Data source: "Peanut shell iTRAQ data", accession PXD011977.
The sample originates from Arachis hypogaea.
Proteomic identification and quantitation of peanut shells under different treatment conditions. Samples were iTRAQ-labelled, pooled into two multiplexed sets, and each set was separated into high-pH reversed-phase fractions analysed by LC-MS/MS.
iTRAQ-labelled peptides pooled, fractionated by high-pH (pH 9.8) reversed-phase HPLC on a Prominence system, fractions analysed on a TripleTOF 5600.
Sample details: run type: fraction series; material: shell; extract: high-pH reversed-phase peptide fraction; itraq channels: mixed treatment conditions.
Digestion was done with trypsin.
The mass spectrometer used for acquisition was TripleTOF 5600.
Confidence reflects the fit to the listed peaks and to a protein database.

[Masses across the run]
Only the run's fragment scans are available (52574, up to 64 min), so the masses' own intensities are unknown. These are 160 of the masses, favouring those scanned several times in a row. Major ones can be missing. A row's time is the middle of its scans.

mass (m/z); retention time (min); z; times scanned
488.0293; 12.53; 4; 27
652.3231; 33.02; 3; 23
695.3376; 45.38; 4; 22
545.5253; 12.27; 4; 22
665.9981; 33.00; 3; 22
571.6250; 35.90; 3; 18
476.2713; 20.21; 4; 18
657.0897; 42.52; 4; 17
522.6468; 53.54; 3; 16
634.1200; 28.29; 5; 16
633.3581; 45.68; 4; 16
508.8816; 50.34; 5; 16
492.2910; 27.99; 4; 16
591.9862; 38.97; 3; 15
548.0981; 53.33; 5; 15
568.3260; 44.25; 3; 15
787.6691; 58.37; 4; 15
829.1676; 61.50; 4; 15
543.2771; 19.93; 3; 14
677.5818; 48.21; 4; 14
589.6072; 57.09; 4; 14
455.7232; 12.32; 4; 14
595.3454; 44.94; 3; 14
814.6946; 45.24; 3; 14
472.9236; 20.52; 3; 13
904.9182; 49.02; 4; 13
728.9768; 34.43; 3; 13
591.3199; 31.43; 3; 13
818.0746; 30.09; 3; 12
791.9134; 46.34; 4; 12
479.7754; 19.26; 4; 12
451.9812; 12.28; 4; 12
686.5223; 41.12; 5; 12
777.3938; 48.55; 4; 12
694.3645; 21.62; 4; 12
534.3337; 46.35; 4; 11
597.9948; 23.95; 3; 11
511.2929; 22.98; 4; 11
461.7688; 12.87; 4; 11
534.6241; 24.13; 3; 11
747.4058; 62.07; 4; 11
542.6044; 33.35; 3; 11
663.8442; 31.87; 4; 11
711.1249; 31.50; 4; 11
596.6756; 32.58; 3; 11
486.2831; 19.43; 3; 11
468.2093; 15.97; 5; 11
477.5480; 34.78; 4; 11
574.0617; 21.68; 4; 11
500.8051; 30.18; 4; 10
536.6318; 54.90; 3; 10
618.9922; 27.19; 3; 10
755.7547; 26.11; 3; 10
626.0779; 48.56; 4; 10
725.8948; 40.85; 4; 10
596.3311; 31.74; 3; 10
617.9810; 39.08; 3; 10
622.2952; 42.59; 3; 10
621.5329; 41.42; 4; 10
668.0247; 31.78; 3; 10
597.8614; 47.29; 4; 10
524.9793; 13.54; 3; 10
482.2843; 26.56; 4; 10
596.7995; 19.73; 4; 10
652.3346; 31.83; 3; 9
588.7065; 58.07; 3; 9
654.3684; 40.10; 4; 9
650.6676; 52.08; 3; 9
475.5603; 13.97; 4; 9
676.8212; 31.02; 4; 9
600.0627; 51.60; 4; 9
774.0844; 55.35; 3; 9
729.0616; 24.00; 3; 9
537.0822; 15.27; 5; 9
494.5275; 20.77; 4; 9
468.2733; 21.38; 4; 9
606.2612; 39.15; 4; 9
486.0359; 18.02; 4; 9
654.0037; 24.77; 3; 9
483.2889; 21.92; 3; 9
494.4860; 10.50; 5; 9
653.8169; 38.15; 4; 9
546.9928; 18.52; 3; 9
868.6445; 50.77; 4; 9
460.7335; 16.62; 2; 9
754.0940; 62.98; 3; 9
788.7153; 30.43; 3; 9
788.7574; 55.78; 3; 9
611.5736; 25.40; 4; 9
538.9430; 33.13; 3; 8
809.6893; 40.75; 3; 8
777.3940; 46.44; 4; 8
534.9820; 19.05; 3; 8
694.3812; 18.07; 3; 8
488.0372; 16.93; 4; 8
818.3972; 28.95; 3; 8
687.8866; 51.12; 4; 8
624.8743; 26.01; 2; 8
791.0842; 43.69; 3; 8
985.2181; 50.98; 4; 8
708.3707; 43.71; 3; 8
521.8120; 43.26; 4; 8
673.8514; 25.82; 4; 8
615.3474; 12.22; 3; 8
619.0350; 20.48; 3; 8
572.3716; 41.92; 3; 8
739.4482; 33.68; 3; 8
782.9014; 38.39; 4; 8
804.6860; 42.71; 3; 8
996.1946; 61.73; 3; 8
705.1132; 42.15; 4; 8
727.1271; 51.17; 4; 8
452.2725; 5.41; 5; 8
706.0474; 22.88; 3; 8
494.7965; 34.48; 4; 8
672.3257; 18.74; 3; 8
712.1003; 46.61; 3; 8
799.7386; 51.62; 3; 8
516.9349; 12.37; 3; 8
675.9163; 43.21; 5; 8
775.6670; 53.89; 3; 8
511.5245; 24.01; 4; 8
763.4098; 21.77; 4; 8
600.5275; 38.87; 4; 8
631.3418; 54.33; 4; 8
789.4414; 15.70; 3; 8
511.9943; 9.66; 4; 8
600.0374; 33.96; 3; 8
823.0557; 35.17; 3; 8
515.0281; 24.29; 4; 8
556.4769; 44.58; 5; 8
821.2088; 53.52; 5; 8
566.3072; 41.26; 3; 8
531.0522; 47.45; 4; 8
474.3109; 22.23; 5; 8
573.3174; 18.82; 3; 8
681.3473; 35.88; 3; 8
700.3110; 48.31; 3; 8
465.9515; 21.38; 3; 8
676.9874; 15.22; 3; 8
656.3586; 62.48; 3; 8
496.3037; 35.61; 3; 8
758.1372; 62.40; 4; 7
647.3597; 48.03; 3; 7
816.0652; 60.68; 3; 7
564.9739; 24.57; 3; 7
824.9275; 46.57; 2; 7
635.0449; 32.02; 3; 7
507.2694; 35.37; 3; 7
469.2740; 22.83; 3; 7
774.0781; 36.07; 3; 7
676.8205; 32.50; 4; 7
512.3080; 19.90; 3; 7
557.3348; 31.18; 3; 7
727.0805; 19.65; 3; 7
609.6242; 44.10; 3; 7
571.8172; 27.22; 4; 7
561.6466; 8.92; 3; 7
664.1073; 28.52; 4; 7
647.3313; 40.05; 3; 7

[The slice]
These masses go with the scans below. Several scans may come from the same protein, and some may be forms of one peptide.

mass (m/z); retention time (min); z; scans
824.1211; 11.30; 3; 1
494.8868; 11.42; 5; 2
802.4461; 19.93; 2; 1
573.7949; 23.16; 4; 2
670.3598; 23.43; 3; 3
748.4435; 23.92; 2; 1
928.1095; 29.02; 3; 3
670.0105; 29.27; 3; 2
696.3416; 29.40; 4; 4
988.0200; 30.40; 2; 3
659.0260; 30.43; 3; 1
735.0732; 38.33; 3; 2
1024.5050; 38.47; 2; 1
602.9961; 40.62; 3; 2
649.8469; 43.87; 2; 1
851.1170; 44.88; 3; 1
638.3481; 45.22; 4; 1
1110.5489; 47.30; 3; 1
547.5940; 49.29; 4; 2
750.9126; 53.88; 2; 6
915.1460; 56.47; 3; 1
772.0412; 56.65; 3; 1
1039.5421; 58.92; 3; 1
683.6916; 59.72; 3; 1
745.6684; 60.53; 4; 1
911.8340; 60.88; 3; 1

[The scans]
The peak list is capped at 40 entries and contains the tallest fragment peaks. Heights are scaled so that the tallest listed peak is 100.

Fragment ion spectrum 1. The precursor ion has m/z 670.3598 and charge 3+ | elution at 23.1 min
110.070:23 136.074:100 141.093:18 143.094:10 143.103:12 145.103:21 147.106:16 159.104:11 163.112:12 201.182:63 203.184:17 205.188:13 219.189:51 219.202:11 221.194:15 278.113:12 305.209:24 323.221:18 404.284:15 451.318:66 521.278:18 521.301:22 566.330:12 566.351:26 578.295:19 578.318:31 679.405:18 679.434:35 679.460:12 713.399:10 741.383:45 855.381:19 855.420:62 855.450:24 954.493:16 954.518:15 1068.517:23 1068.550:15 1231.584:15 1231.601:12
Peaks accounted for:
  451.318 y1
  566.351 y2
  679.434 y3
  521.278 b2
  578.318 b3
  741.383 b4
  855.420 b5
  954.493 b6
  1068.517 b7
  1231.584 b8
  278.113 int(YN)
  136.074 Imm-Y
Possible identities:
#1 [+304.2054]-TN[+0.9840]GYNVNYVLDK[+304.2054], 98%

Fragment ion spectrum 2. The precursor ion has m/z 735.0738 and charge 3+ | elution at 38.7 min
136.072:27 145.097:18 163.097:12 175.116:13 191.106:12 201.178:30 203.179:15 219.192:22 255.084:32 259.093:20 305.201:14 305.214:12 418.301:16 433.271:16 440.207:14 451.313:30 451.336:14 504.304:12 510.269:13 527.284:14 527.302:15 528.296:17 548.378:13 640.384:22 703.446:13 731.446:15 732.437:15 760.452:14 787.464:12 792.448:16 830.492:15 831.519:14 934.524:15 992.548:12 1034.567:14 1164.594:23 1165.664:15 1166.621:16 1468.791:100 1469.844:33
Peaks accounted for:
  175.116 y1
  527.302 y5
  640.384 y6
  934.524 y8
  433.271 b1
  504.304 b2
  731.446 b4
  830.492 b5
  510.269 y5-NH3
  703.446 a4
  305.214 intact tag
Possible identities:
#1 [+304.2054]-QAVQVPGVEGFFIPPGTR, 90%

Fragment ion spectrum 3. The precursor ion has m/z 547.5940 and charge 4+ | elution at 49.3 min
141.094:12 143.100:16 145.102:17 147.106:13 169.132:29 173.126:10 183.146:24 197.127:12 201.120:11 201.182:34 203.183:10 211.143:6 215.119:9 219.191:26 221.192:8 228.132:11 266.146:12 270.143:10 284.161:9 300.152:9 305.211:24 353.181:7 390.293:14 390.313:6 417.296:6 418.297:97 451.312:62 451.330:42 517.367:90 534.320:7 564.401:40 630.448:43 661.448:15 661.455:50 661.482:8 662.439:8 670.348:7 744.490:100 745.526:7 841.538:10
Peaks accounted for:
  451.312 y1
  564.401 y2
  661.455 y3
  418.297 b1
  517.367 b2
  630.448 b3
  744.490 b4
  841.538 b5
  169.132 int(PV-CO)
  197.127 int(PV)
  211.143 int(LP)
  228.132 int(LN)
  284.161 int(PVS)
  300.152 int(LAD)
  305.211 intact tag
Possible identities:
#1 [+304.2054]-IVLNPVSSLADLPLK[+304.2054], 99%

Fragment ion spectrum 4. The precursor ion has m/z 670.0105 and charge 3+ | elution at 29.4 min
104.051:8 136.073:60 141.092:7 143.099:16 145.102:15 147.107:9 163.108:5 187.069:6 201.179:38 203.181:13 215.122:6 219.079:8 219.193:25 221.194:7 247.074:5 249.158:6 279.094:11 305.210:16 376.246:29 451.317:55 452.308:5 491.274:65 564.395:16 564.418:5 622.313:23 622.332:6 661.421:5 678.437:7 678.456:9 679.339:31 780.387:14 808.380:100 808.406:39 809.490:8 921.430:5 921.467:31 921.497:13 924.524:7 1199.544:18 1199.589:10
Peaks accounted for:
  451.317 y1
  564.395 y2
  678.437 y3
  809.490 y4
  924.524 y5
  376.246 b1
  491.274 b2
  622.313 b3
  679.339 b4
  808.380 b5
  921.467 b6
  1199.544 b8
  661.421 y3-NH3
  780.387 a5
  187.069 int(GE)
  219.079 int(DM-CO)
  247.074 int(DM)
  279.094 int(YD)
  104.051 Imm-M
  136.073 Imm-Y
  305.210 intact tag
Possible identities:
#1 [+304.2054]-ADMGELYDMNLK[+304.2054], 99%

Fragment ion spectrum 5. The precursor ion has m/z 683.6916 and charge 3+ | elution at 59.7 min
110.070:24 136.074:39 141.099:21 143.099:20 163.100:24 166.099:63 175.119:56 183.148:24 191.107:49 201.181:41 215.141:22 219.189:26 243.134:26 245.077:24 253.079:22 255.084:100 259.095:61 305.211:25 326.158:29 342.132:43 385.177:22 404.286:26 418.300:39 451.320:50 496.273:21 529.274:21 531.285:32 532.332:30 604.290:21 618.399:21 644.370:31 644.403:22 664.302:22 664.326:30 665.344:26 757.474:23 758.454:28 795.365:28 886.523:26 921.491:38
Peaks accounted for:
  175.119 y1
  531.285 y4
  644.370 y5
  418.300 b1
  305.211 intact tag
Possible identities:
#1 [+304.2054]-LEAGMDELELIIQDR, 90%

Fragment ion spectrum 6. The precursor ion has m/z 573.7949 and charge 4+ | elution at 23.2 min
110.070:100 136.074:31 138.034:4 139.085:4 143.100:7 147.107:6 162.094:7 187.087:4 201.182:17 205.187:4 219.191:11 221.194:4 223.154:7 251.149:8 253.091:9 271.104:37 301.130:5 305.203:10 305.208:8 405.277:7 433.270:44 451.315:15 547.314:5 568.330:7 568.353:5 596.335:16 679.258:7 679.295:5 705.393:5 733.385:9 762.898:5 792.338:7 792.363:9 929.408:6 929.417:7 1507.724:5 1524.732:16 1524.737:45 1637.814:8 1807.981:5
Peaks accounted for:
  271.104 y2
  433.270 b1
  596.335 b2
  733.385 b3
  1524.737 b9
  1637.814 b10
  253.091 y2-H2O
  1507.724 b9-NH3
  405.277 a1
  705.393 a3
  223.154 int(HL-CO)
  251.149 int(HL)
  301.130 int(YH)
  110.070 Imm-H
  136.074 Imm-Y
Possible identities:
#1 [+304.2054]-QYHLYRDEDILGTLHD, 90%

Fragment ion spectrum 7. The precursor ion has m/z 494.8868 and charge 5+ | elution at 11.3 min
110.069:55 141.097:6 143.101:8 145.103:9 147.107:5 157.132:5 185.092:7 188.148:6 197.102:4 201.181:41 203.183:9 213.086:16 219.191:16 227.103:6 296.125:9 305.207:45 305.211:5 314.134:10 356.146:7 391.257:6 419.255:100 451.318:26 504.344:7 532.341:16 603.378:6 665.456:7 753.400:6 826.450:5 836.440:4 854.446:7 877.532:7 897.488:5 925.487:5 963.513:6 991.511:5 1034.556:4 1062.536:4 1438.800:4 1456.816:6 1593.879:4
Peaks accounted for:
  451.318 y1
  665.456 y3
  877.532 y5
  419.255 b1
  532.341 b2
  603.378 b3
  1456.816 b11
  1593.879 b12
  1438.800 b11-H2O
  391.257 a1
  504.344 a2
  185.092 int(PD-CO)
  213.086 int(PD)
  227.103 int(PE)
  296.125 int(PDT-H2O)
  314.134 int(PDT)
  356.146 int(PEE)
  110.069 Imm-H
  305.211 intact tag
Possible identities:
#1 [+304.2054]-NIAIGRPEEATHPDTLK[+304.2054], 90%

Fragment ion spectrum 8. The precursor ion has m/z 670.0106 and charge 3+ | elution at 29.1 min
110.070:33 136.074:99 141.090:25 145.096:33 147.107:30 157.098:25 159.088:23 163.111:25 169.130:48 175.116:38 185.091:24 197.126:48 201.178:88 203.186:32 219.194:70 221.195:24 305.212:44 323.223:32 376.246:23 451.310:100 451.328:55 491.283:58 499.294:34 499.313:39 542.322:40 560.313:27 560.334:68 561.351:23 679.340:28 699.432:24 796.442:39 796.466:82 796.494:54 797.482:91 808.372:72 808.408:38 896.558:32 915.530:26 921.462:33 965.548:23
Same precursor as scan 4 and at about the same time. Shared peaks include that scan's b1, b2, b4, b5, b6 and y1.
Peaks accounted for:
  451.310 y1
  376.246 b1
  491.283 b2
  679.340 b4
  808.372 b5
  921.462 b6
  136.074 Imm-Y
  305.212 intact tag
Possible identities:
#1 [+304.2054]-ADMGELYDMNLK[+304.2054], 99%

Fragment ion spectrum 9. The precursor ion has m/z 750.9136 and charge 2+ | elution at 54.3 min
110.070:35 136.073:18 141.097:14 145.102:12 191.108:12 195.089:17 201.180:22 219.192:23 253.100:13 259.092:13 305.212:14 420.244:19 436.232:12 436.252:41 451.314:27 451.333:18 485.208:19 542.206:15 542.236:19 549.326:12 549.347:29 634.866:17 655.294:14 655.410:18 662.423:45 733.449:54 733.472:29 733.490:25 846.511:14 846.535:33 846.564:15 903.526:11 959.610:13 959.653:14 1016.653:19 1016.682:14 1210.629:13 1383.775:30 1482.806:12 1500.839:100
Peaks accounted for:
  485.208 y4
  655.294 y6
  436.252 b1
  549.347 b2
  662.423 b3
  733.449 b4
  846.535 b5
  959.610 b6
  1016.653 b7
  634.866 b9++
  1383.775 b10
  1500.839 prec
  110.070 Imm-H
  305.212 intact tag
Possible identities:
#1 [+304.2054]-MLLAILGHDDV, 99%

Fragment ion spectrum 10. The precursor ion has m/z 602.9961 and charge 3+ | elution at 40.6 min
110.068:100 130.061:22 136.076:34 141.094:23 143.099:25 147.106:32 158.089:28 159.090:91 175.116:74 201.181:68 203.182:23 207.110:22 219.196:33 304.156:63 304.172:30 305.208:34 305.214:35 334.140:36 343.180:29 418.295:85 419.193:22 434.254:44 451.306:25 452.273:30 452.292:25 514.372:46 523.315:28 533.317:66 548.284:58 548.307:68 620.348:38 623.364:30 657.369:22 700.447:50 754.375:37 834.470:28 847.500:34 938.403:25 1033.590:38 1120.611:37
Peaks accounted for:
  175.116 y1
  514.372 y4
  700.447 y6
  847.500 y7
  1033.590 y8
  1120.611 y9
  434.254 b1
  548.307 b2
  343.180 b3++
  754.375 b4-H2O
  657.369 a3
  334.140 int(FAD)
  159.090 Imm-W
  305.214 intact tag
Possible identities:
#1 [+304.2054]-ENHSWFADLLLR picked at isotope +2, 99%

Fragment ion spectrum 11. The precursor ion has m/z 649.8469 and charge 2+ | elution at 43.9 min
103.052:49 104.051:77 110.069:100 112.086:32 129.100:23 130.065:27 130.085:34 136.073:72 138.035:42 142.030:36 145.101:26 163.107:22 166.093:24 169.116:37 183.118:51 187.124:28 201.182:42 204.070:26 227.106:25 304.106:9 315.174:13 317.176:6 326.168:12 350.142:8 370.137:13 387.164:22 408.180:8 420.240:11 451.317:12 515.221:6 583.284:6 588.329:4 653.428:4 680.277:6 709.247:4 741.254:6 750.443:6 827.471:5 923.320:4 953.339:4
Peaks accounted for: no assignments
Possible identities: unassigned

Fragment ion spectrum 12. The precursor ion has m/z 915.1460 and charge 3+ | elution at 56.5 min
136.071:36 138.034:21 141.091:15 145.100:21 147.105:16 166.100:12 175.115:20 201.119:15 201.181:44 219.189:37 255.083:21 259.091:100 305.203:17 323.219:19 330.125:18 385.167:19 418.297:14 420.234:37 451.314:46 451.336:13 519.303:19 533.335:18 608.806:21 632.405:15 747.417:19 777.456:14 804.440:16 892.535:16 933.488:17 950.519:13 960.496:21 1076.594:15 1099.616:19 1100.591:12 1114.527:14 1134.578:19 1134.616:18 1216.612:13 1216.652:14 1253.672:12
Peaks accounted for: no assignments
Possible identities: none found

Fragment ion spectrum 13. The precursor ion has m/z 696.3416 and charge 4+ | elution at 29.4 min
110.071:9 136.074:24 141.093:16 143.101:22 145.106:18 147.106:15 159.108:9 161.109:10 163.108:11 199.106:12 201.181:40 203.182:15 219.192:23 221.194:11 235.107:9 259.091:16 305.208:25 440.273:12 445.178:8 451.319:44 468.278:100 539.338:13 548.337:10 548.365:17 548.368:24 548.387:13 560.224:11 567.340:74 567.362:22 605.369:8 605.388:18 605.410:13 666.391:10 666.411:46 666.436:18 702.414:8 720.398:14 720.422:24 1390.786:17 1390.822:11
Peaks accounted for:
  451.319 y1
  548.368 y2
  605.388 y3
  720.422 y4
  468.278 b1
  567.340 b2
  666.411 b3
  440.273 a1
  199.106 int(PT)
  235.107 int(FS)
  136.074 Imm-Y
Possible identities:
#1 [+304.2054]-YVVPTMDDFSNTDSSVN[+0.9840]GPK[+304.2054], 85%

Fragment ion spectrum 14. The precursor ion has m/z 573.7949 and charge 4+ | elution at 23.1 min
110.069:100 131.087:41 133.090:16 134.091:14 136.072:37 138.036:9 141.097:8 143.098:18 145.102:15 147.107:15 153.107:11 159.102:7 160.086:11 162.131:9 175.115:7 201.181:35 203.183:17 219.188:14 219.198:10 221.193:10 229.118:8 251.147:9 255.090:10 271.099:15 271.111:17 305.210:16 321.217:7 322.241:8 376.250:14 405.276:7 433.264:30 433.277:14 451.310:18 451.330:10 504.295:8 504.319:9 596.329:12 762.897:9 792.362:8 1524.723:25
The same precursor as scan 6 and at about the same time. Shared peaks include that scan's b1, b2, b9 and y2.
Peaks accounted for:
  271.099 y2
  433.277 b1
  596.329 b2
  1524.723 b9
  405.276 a1
  110.069 Imm-H
  305.210 intact tag
Possible identities:
#1 [+304.2054]-QYHLYRDEDILGTLHD, 90%

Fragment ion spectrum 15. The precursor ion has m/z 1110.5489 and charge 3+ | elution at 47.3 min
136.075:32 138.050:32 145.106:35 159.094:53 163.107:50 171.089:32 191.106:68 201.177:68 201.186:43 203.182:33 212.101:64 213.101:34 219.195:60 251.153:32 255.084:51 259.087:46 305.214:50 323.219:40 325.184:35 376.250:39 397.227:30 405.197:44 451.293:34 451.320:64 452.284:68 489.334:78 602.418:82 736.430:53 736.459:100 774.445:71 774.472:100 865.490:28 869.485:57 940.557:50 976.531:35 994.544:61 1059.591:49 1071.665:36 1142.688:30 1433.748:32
Peaks accounted for:
  451.320 y1
  736.459 y4
  865.490 y5
  994.544 y6
  376.250 b1
  489.334 b2
  602.418 b3
  774.472 b5
  1142.688 b9
  976.531 y6-H2O
  940.557 b7-H2O
  136.075 Imm-Y
  305.214 intact tag
Possible identities:
#1 [+304.2054]-ALLGDPSLASEFDDPNILYEEPSTK[+304.2054], 90%

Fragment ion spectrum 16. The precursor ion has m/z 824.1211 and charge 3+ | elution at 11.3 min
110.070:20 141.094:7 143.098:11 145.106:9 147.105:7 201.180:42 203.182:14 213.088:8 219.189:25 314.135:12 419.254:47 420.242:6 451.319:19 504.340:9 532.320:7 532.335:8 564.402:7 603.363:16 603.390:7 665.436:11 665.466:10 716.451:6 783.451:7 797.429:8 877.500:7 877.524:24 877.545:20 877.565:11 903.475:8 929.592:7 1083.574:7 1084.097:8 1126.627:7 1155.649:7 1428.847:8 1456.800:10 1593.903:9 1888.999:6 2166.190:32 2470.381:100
The same neutral mass as scan 7, in a different charge state and at about the same time. Shared peaks include that scan's b1, b2, b11, y1 and y5.
Peaks accounted for:
  451.319 y1
  564.402 y2
  877.524 y5
  419.254 b1
  532.335 b2
  716.451 b4
  929.592 b6
  1456.800 b11
  797.429 b12++
  903.475 b14++
  1888.999 b15-H2O
  504.340 a2
  2470.381 prec
  314.135 int(PDT)
  110.070 Imm-H
Possible identities:
#1 [+304.2054]-NIAIGRPEEATHPDTLK[+304.2054], 99%

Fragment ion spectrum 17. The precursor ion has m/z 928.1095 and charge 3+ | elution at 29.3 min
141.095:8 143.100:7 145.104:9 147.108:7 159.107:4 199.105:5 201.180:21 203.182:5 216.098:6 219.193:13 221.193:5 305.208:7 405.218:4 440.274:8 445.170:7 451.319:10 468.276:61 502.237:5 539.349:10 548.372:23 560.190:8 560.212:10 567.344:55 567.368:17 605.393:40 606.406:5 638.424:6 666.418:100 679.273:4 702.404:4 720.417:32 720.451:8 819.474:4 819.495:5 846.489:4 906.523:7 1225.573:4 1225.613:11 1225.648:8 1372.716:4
Same neutral mass as scan 13, in a different charge state and at about the same time. The peaks in common include that scan's b1, b2, b3, y1, y2, y3 and y4.
Peaks accounted for:
  451.319 y1
  548.372 y2
  605.393 y3
  720.417 y4
  819.495 y5
  906.523 y6
  468.276 b1
  567.344 b2
  666.418 b3
  1225.613 b8
  440.274 a1
  539.349 a2
  638.424 a3
  216.098 int(NT)
Possible identities:
#1 [+304.2054]-YVVPTMDDFSNTDSSVN[+0.9840]GPK[+304.2054], 99%

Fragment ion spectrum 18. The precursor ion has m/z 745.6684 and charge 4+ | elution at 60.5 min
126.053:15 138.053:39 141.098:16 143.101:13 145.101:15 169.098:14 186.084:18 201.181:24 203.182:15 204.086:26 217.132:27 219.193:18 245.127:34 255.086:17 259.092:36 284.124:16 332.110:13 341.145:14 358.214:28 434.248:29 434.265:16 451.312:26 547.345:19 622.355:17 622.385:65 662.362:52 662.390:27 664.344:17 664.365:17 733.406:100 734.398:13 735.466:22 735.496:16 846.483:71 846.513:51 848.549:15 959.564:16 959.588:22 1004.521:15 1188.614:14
Peaks accounted for:
  451.312 y1
  622.385 y3
  735.466 y4
  848.549 y5
  434.248 b1
  547.345 b2
  662.362 b3
  733.406 b4
  846.483 b5
  959.564 b6
  332.110 int(SDE)
  358.214 int(PFL)
Possible identities:
#1 [+304.2054]-ELDALLSDESLANVPFLILGNK[+304.2054], 90%

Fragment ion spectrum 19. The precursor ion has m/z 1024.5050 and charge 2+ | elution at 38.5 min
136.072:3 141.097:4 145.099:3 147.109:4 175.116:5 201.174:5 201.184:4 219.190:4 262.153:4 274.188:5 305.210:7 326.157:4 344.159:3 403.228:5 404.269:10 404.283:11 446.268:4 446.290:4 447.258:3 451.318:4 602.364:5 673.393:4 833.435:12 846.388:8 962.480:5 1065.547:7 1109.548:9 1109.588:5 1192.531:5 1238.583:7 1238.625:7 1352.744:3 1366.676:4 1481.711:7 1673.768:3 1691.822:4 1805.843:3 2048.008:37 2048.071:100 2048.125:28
Peaks accounted for:
  175.116 y1
  274.188 y2
  403.228 y3
  1481.711 y13
  404.283 b1
  305.210 intact tag
Possible identities:
#1 [+304.2054]-VYESSLLEFSADEVR, 90%

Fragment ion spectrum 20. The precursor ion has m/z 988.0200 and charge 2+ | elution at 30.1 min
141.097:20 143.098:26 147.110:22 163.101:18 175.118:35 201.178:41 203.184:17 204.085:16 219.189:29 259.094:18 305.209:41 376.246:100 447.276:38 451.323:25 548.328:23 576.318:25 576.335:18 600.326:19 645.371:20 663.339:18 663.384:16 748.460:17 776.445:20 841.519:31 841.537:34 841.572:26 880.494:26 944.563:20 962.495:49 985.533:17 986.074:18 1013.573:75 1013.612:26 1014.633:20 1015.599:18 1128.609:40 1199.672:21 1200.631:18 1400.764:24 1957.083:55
Peaks accounted for:
  175.118 y1
  841.519 y7
  1013.573 y9
  1128.609 y10
  600.326 y11++
  376.246 b1
  576.335 b3
  776.445 b5
  962.495 b7
  548.328 a3
Possible identities:
#1 [+304.2054]-AAESIADGDLVNVQIR, 90%

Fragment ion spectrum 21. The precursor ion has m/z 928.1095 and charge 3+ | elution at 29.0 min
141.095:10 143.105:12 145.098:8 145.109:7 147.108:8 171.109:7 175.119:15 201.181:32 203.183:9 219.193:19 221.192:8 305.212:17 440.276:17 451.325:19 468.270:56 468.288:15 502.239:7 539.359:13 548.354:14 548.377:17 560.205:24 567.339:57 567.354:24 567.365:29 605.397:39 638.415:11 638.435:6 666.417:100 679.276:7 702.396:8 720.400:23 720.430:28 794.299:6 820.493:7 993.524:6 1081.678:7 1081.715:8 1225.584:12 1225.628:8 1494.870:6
Same precursor as scan 17 and at about the same time. Recurring here: that scan's b1, b2, b3, b8, y1, y2, y3 and y4.
Peaks accounted for:
  451.325 y1
  548.377 y2
  605.397 y3
  720.430 y4
  468.270 b1
  567.339 b2
  666.417 b3
  1225.628 b8
  440.276 a1
  539.359 a2
  638.415 a3
  560.205 int(PTMDD)
Possible identities:
#1 [+304.2054]-YVVPTMDDFSNTDSSVN[+0.9840]GPK[+304.2054], 90%

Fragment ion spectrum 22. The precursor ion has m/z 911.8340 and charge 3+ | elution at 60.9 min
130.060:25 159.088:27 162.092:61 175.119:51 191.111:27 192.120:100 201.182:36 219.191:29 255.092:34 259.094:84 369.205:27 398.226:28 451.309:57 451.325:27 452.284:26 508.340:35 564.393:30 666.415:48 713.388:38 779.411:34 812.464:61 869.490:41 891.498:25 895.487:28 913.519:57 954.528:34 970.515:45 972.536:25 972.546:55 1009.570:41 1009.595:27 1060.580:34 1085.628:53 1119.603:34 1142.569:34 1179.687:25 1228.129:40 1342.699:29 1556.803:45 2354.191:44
Peaks accounted for:
  451.325 y1
  564.393 y2
  1009.570 y6
  1179.687 y8
  972.546 b8
  1085.628 b9
  954.528 b8-H2O
Possible identities:
#1 [+304.2054]-GNLGPASALAADIVGIGDSWLK[+304.2054], 90%

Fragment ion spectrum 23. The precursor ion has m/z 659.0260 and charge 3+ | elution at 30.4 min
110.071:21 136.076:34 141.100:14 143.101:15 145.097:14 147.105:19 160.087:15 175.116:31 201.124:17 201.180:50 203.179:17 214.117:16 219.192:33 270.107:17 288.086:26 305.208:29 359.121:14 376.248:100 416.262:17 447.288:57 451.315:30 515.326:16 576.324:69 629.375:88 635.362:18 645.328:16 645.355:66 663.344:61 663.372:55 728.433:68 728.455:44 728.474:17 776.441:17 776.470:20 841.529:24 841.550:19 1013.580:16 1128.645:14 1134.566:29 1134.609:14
Same neutral mass as scan 20, in a different charge state and at about the same time. The peaks in common include that scan's b1, b3, b5, y1, y7 and y9.
Peaks accounted for:
  175.116 y1
  416.262 y3
  515.326 y4
  629.375 y5
  728.433 y6
  841.529 y7
  1013.580 y9
  376.248 b1
  447.288 b2
  576.324 b3
  663.372 b4
  776.441 b5
  1134.566 b9
  645.355 b4-H2O
  201.124 int(SI)
  214.117 int(VN)
  359.121 int(ADGD)
Possible identities:
#1 [+304.2054]-AAESIADGDLVNVQIR, 99%

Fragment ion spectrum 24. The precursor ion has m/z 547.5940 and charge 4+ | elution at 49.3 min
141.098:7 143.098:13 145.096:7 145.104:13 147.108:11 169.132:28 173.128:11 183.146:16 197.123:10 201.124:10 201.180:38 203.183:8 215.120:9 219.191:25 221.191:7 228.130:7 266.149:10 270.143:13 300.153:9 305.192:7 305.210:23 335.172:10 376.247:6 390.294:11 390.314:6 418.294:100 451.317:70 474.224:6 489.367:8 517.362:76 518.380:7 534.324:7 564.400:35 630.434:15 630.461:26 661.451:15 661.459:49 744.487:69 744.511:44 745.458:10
Same precursor as scan 3 and at about the same time. Shared peaks include scan 3's b1, b2, b4, y1, y2 and y3.
Peaks accounted for:
  451.317 y1
  564.400 y2
  661.451 y3
  418.294 b1
  517.362 b2
  744.487 b4
  489.367 a2
  173.128 int(SL-CO)
  201.124 int(SL)
  300.153 int(LAD)
  305.210 intact tag
Possible identities:
#1 [+304.2054]-IVLNPVSSLADLPLK[+304.2054], 99%

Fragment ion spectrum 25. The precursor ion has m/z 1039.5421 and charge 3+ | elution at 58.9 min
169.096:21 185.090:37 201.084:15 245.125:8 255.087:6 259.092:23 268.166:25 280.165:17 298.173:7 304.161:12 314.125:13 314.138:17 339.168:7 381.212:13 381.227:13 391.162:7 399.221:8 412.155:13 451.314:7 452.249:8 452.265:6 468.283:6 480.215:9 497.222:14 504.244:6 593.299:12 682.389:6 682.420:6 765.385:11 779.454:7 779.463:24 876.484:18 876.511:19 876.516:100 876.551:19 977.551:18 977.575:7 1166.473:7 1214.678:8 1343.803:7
Peaks accounted for:
  451.314 y1
  779.454 y5
  876.511 y6
  977.551 y7
  1343.803 y11
  185.090 b2
  314.138 b3
  381.227 y5-H2O++
  480.215 b5-H2O
  593.299 b6-H2O
  765.385 b8-H2O
  268.166 int(PAV)
  280.165 int(PSI-H2O)
  298.173 int(PSI)
  339.168 int(PPGS)
  391.162 int(FEN)
  399.221 int(PSIT)
  468.283 int(PAVVT)
  504.244 int(FENL)
Possible identities:
#1 [+42.0106]-AAEPSITAIQFENLVFPAVVTPPGSSK[+304.2054], 90%

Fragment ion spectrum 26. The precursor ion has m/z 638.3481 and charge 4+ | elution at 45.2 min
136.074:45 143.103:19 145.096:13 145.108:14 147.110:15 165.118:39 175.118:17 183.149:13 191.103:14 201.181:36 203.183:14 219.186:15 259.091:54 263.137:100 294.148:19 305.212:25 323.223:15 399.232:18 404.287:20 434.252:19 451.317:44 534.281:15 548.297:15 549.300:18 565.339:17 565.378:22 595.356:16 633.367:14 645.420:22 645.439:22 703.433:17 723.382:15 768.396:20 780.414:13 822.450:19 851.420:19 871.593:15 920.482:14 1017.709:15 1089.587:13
Peaks accounted for:
  451.317 y1
  434.252 b1
  548.297 b2
  768.396 b4
  851.420 b5-H2O
  136.074 Imm-Y
  305.212 intact tag
Possible identities:
#1 [+304.2054]-ENYGTPLAFQFLSNVNK[+304.2054], 65%

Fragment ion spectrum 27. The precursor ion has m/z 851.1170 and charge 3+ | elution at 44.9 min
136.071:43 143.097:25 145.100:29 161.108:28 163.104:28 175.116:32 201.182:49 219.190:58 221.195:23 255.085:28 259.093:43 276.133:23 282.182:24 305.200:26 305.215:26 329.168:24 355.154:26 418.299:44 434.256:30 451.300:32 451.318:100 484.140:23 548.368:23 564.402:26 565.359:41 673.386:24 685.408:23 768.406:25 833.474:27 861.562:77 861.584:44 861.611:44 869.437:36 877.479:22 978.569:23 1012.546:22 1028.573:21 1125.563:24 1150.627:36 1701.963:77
Peaks accounted for:
  451.318 y1
  565.359 y2
  978.569 y6
  434.256 b1
  869.437 b5
  1150.627 b8
  305.215 intact tag
Possible identities:
#1 [+304.2054]-ENYGTPLAFQFLSNVNK[+304.2054] picked at isotope +1, 35%
#2 [+304.2054]-ENYGTPLAFQFLSN[+0.9840]VNK[+304.2054], 15%
#3 [+304.2054]-ENYGTPLAFQ[+0.9840]FLSNVNK[+304.2054], 15%
A deamidated peptide is hard to tell from a heavier isotope of the unmodified one.

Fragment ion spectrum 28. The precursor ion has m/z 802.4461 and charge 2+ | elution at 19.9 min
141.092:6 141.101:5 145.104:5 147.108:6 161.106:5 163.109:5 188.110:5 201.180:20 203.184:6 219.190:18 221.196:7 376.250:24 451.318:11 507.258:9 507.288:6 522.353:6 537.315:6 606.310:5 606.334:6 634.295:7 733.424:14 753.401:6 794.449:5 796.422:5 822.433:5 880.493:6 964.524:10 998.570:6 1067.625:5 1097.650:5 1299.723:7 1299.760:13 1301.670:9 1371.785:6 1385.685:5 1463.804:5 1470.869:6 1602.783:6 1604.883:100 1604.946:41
Peaks accounted for:
  998.570 y6
  1097.650 y7
  507.258 b2
  606.334 b3
  753.401 b4
  1371.785 b7
  1470.869 b8
  822.433 b5-H2O
Possible identities:
#1 [+304.2054]-SDVFSVK[+304.2054]VD, 90%

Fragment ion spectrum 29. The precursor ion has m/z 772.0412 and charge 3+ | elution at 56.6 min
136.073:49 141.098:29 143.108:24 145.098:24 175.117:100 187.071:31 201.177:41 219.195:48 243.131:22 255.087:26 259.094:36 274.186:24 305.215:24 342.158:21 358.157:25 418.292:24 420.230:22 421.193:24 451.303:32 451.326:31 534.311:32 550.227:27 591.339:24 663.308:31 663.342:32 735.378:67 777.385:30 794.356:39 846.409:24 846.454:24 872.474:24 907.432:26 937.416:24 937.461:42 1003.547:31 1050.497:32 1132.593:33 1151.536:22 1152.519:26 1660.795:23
Peaks accounted for:
  175.117 y1
  421.193 y3
  550.227 y4
  663.308 y5
  794.356 y6
  907.432 y7
  534.311 b2
  591.339 b3
  358.157 int(LED)
Possible identities:
#1 [+304.2054]-TQGEGC[+57.0215]LLEDIMLEMDR, 99%

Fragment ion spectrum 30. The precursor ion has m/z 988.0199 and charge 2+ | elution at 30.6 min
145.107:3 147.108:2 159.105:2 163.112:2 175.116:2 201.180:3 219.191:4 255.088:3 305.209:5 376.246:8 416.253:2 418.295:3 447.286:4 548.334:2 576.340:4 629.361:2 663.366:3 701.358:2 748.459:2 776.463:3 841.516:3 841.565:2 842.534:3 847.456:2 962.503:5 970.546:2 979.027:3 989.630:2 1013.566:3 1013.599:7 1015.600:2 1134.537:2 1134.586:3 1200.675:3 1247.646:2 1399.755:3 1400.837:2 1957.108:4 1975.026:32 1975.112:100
The same precursor as scan 20 and at about the same time. Shared peaks include scan 20's b1, b3, b7, y1, y7 and y9.
Peaks accounted for:
  175.116 y1
  416.253 y3
  629.361 y5
  841.516 y7
  1013.566 y9
  1399.755 y13
  376.246 b1
  447.286 b2
  576.340 b3
  663.366 b4
  962.503 b7
  1134.537 b9
  1247.646 b10
  548.334 a3
  979.027 prec-H2O++
  305.209 intact tag
Possible identities:
#1 [+304.2054]-AAESIADGDLVNVQIR, 99%

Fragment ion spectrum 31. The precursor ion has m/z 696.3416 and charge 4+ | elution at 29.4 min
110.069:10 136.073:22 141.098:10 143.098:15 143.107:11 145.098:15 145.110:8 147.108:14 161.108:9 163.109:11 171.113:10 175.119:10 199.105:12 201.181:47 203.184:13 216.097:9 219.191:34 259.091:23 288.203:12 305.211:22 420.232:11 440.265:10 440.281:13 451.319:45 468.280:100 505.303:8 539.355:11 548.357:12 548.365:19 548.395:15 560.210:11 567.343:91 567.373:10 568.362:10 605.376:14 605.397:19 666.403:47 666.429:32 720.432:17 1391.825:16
The same precursor as scan 13 and at about the same time. Recurring here: that scan's b1, b2, b3, y1, y2, y3 and y4.
Peaks accounted for:
  451.319 y1
  548.365 y2
  605.397 y3
  720.432 y4
  468.280 b1
  567.343 b2
  666.403 b3
  440.281 a1
  539.355 a2
  216.097 int(NT)
  136.073 Imm-Y
  305.211 intact tag
Possible identities:
#1 [+304.2054]-YVVPTMDDFSNTDSSVN[+0.9840]GPK[+304.2054], 85%

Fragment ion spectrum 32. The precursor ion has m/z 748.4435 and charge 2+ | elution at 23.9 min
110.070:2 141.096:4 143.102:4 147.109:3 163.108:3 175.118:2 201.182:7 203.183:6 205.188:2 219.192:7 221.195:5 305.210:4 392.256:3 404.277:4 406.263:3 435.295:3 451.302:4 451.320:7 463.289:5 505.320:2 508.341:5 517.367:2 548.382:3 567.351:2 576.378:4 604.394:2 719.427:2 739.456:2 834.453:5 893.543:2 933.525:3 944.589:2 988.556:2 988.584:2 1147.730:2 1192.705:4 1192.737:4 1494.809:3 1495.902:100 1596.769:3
Peaks accounted for:
  451.320 y1
  508.341 y2
  517.367 b2
  988.584 b6
  739.456 prec-H2O++
  1495.902 prec
Possible identities:
#1 [+304.2054]-VLEARDGK[+304.2054], 80%

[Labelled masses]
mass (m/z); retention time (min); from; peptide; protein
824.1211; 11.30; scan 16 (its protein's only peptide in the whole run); [+304.2054]-NIAIGRPEEATHPDTLK[+304.2054]; TIP1 (rests on one peptide)
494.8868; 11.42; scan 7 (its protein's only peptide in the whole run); [+304.2054]-NIAIGRPEEATHPDTLK[+304.2054]; TIP1 (rests on one peptide)
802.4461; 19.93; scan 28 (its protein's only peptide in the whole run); [+304.2054]-SDVFSVK[+304.2054]VD; SHSP domain-containing protein (A0A445E271) (rests on one peptide)
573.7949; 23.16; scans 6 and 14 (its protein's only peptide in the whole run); [+304.2054]-QYHLYRDEDILGTLHD; Protein groES (A0A445B2D9) (rests on one peptide)
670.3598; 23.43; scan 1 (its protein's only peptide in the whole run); [+304.2054]-TN[+0.9840]GYNVNYVLDK[+304.2054]; Aldose 1-epimerase (A0A444X861) (rests on one peptide)
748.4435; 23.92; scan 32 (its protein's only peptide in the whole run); [+304.2054]-VLEARDGK[+304.2054] (uncertain); TF-B3 domain-containing protein (A0A445CXR9), if the peptide is right (rests on one peptide)
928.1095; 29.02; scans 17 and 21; [+304.2054]-YVVPTMDDFSNTDSSVN[+0.9840]GPK[+304.2054]; UDP-glucose:glycoprotein glucosyltransferase (A0A445BA60)
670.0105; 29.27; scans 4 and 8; [+304.2054]-ADMGELYDMNLK[+304.2054]; UDP-glucose:glycoprotein glucosyltransferase (A0A445BA60)
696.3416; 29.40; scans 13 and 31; [+304.2054]-YVVPTMDDFSNTDSSVN[+0.9840]GPK[+304.2054]; UDP-glucose:glycoprotein glucosyltransferase (A0A445BA60)
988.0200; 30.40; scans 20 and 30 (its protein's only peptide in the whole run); [+304.2054]-AAESIADGDLVNVQIR; Replication factor C subunit 1 (A0A445E1D9) (rests on one peptide)
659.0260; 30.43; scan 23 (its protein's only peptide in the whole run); [+304.2054]-AAESIADGDLVNVQIR; Replication factor C subunit 1 (A0A445E1D9) (rests on one peptide)
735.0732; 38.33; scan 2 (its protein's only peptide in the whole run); [+304.2054]-QAVQVPGVEGFFIPPGTR; Nucleoporin (A0A445A7V1) (rests on one peptide)
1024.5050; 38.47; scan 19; [+304.2054]-VYESSLLEFSADEVR; UDP-glucose:glycoprotein glucosyltransferase (A0A445BA60)
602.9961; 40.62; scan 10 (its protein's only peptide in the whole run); [+304.2054]-ENHSWFADLLLR picked at isotope +2; Nucleoporin (A0A445A7V1) (rests on one peptide)
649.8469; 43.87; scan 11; not assigned; -
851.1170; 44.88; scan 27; [+304.2054]-ENYGTPLAFQFLSNVNK[+304.2054] picked at isotope +1 (only a guess); UDP-glucose:glycoprotein glucosyltransferase (A0A445BA60), if the peptide is right
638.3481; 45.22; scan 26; [+304.2054]-ENYGTPLAFQFLSNVNK[+304.2054] (uncertain); UDP-glucose:glycoprotein glucosyltransferase (A0A445BA60), if the peptide is right
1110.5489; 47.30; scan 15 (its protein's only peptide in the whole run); [+304.2054]-ALLGDPSLASEFDDPNILYEEPSTK[+304.2054]; Histone deacetylase domain-containing protein (A0A445DSP4) (rests on one peptide)
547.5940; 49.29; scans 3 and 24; [+304.2054]-IVLNPVSSLADLPLK[+304.2054]; UDP-glucose:glycoprotein glucosyltransferase (A0A445BA60)
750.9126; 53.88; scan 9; [+304.2054]-MLLAILGHDDV; Annexin (A0A445CDT0)
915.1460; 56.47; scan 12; not assigned; -
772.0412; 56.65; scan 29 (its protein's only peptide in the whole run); [+304.2054]-TQGEGC[+57.0215]LLEDIMLEMDR; Methyltransferase (A0A445AI18) (rests on one peptide)
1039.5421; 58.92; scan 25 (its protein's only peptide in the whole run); [+42.0106]-AAEPSITAIQFENLVFPAVVTPPGSSK[+304.2054]; Chalcone-flavonone isomerase family protein (A0A444XU76) (rests on one peptide)
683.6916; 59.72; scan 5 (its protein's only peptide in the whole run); [+304.2054]-LEAGMDELELIIQDR; peptidylprolyl isomerase (A0A444Z235) (rests on one peptide)
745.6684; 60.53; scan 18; [+304.2054]-ELDALLSDESLANVPFLILGNK[+304.2054]; a variant or close relative of small monomeric GTPase (A0A444WPT5)
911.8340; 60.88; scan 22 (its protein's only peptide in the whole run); [+304.2054]-GNLGPASALAADIVGIGDSWLK[+304.2054]; Uncharacterized protein (A0A444WWA2) (rests on one peptide)

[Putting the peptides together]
- Scans 2 and 10: 2 peptides of Nucleoporin (Ahy_B03g067772, A0A445A7V1). These scans cover residues 42-53 and 514-531 of its 1965 residues.
- Scans 3, 4, 8, 13, 17, 19, 21, 24 and 31: 4 peptides of UDP-glucose:glycoprotein glucosyltransferase (Ahy_A10g050686, A0A445BA60). These scans cover residues 911-925, 1080-1094, 1099-1118 and 1443-1454 of its 1638 residues. Scans 26 and 27 may belong here too.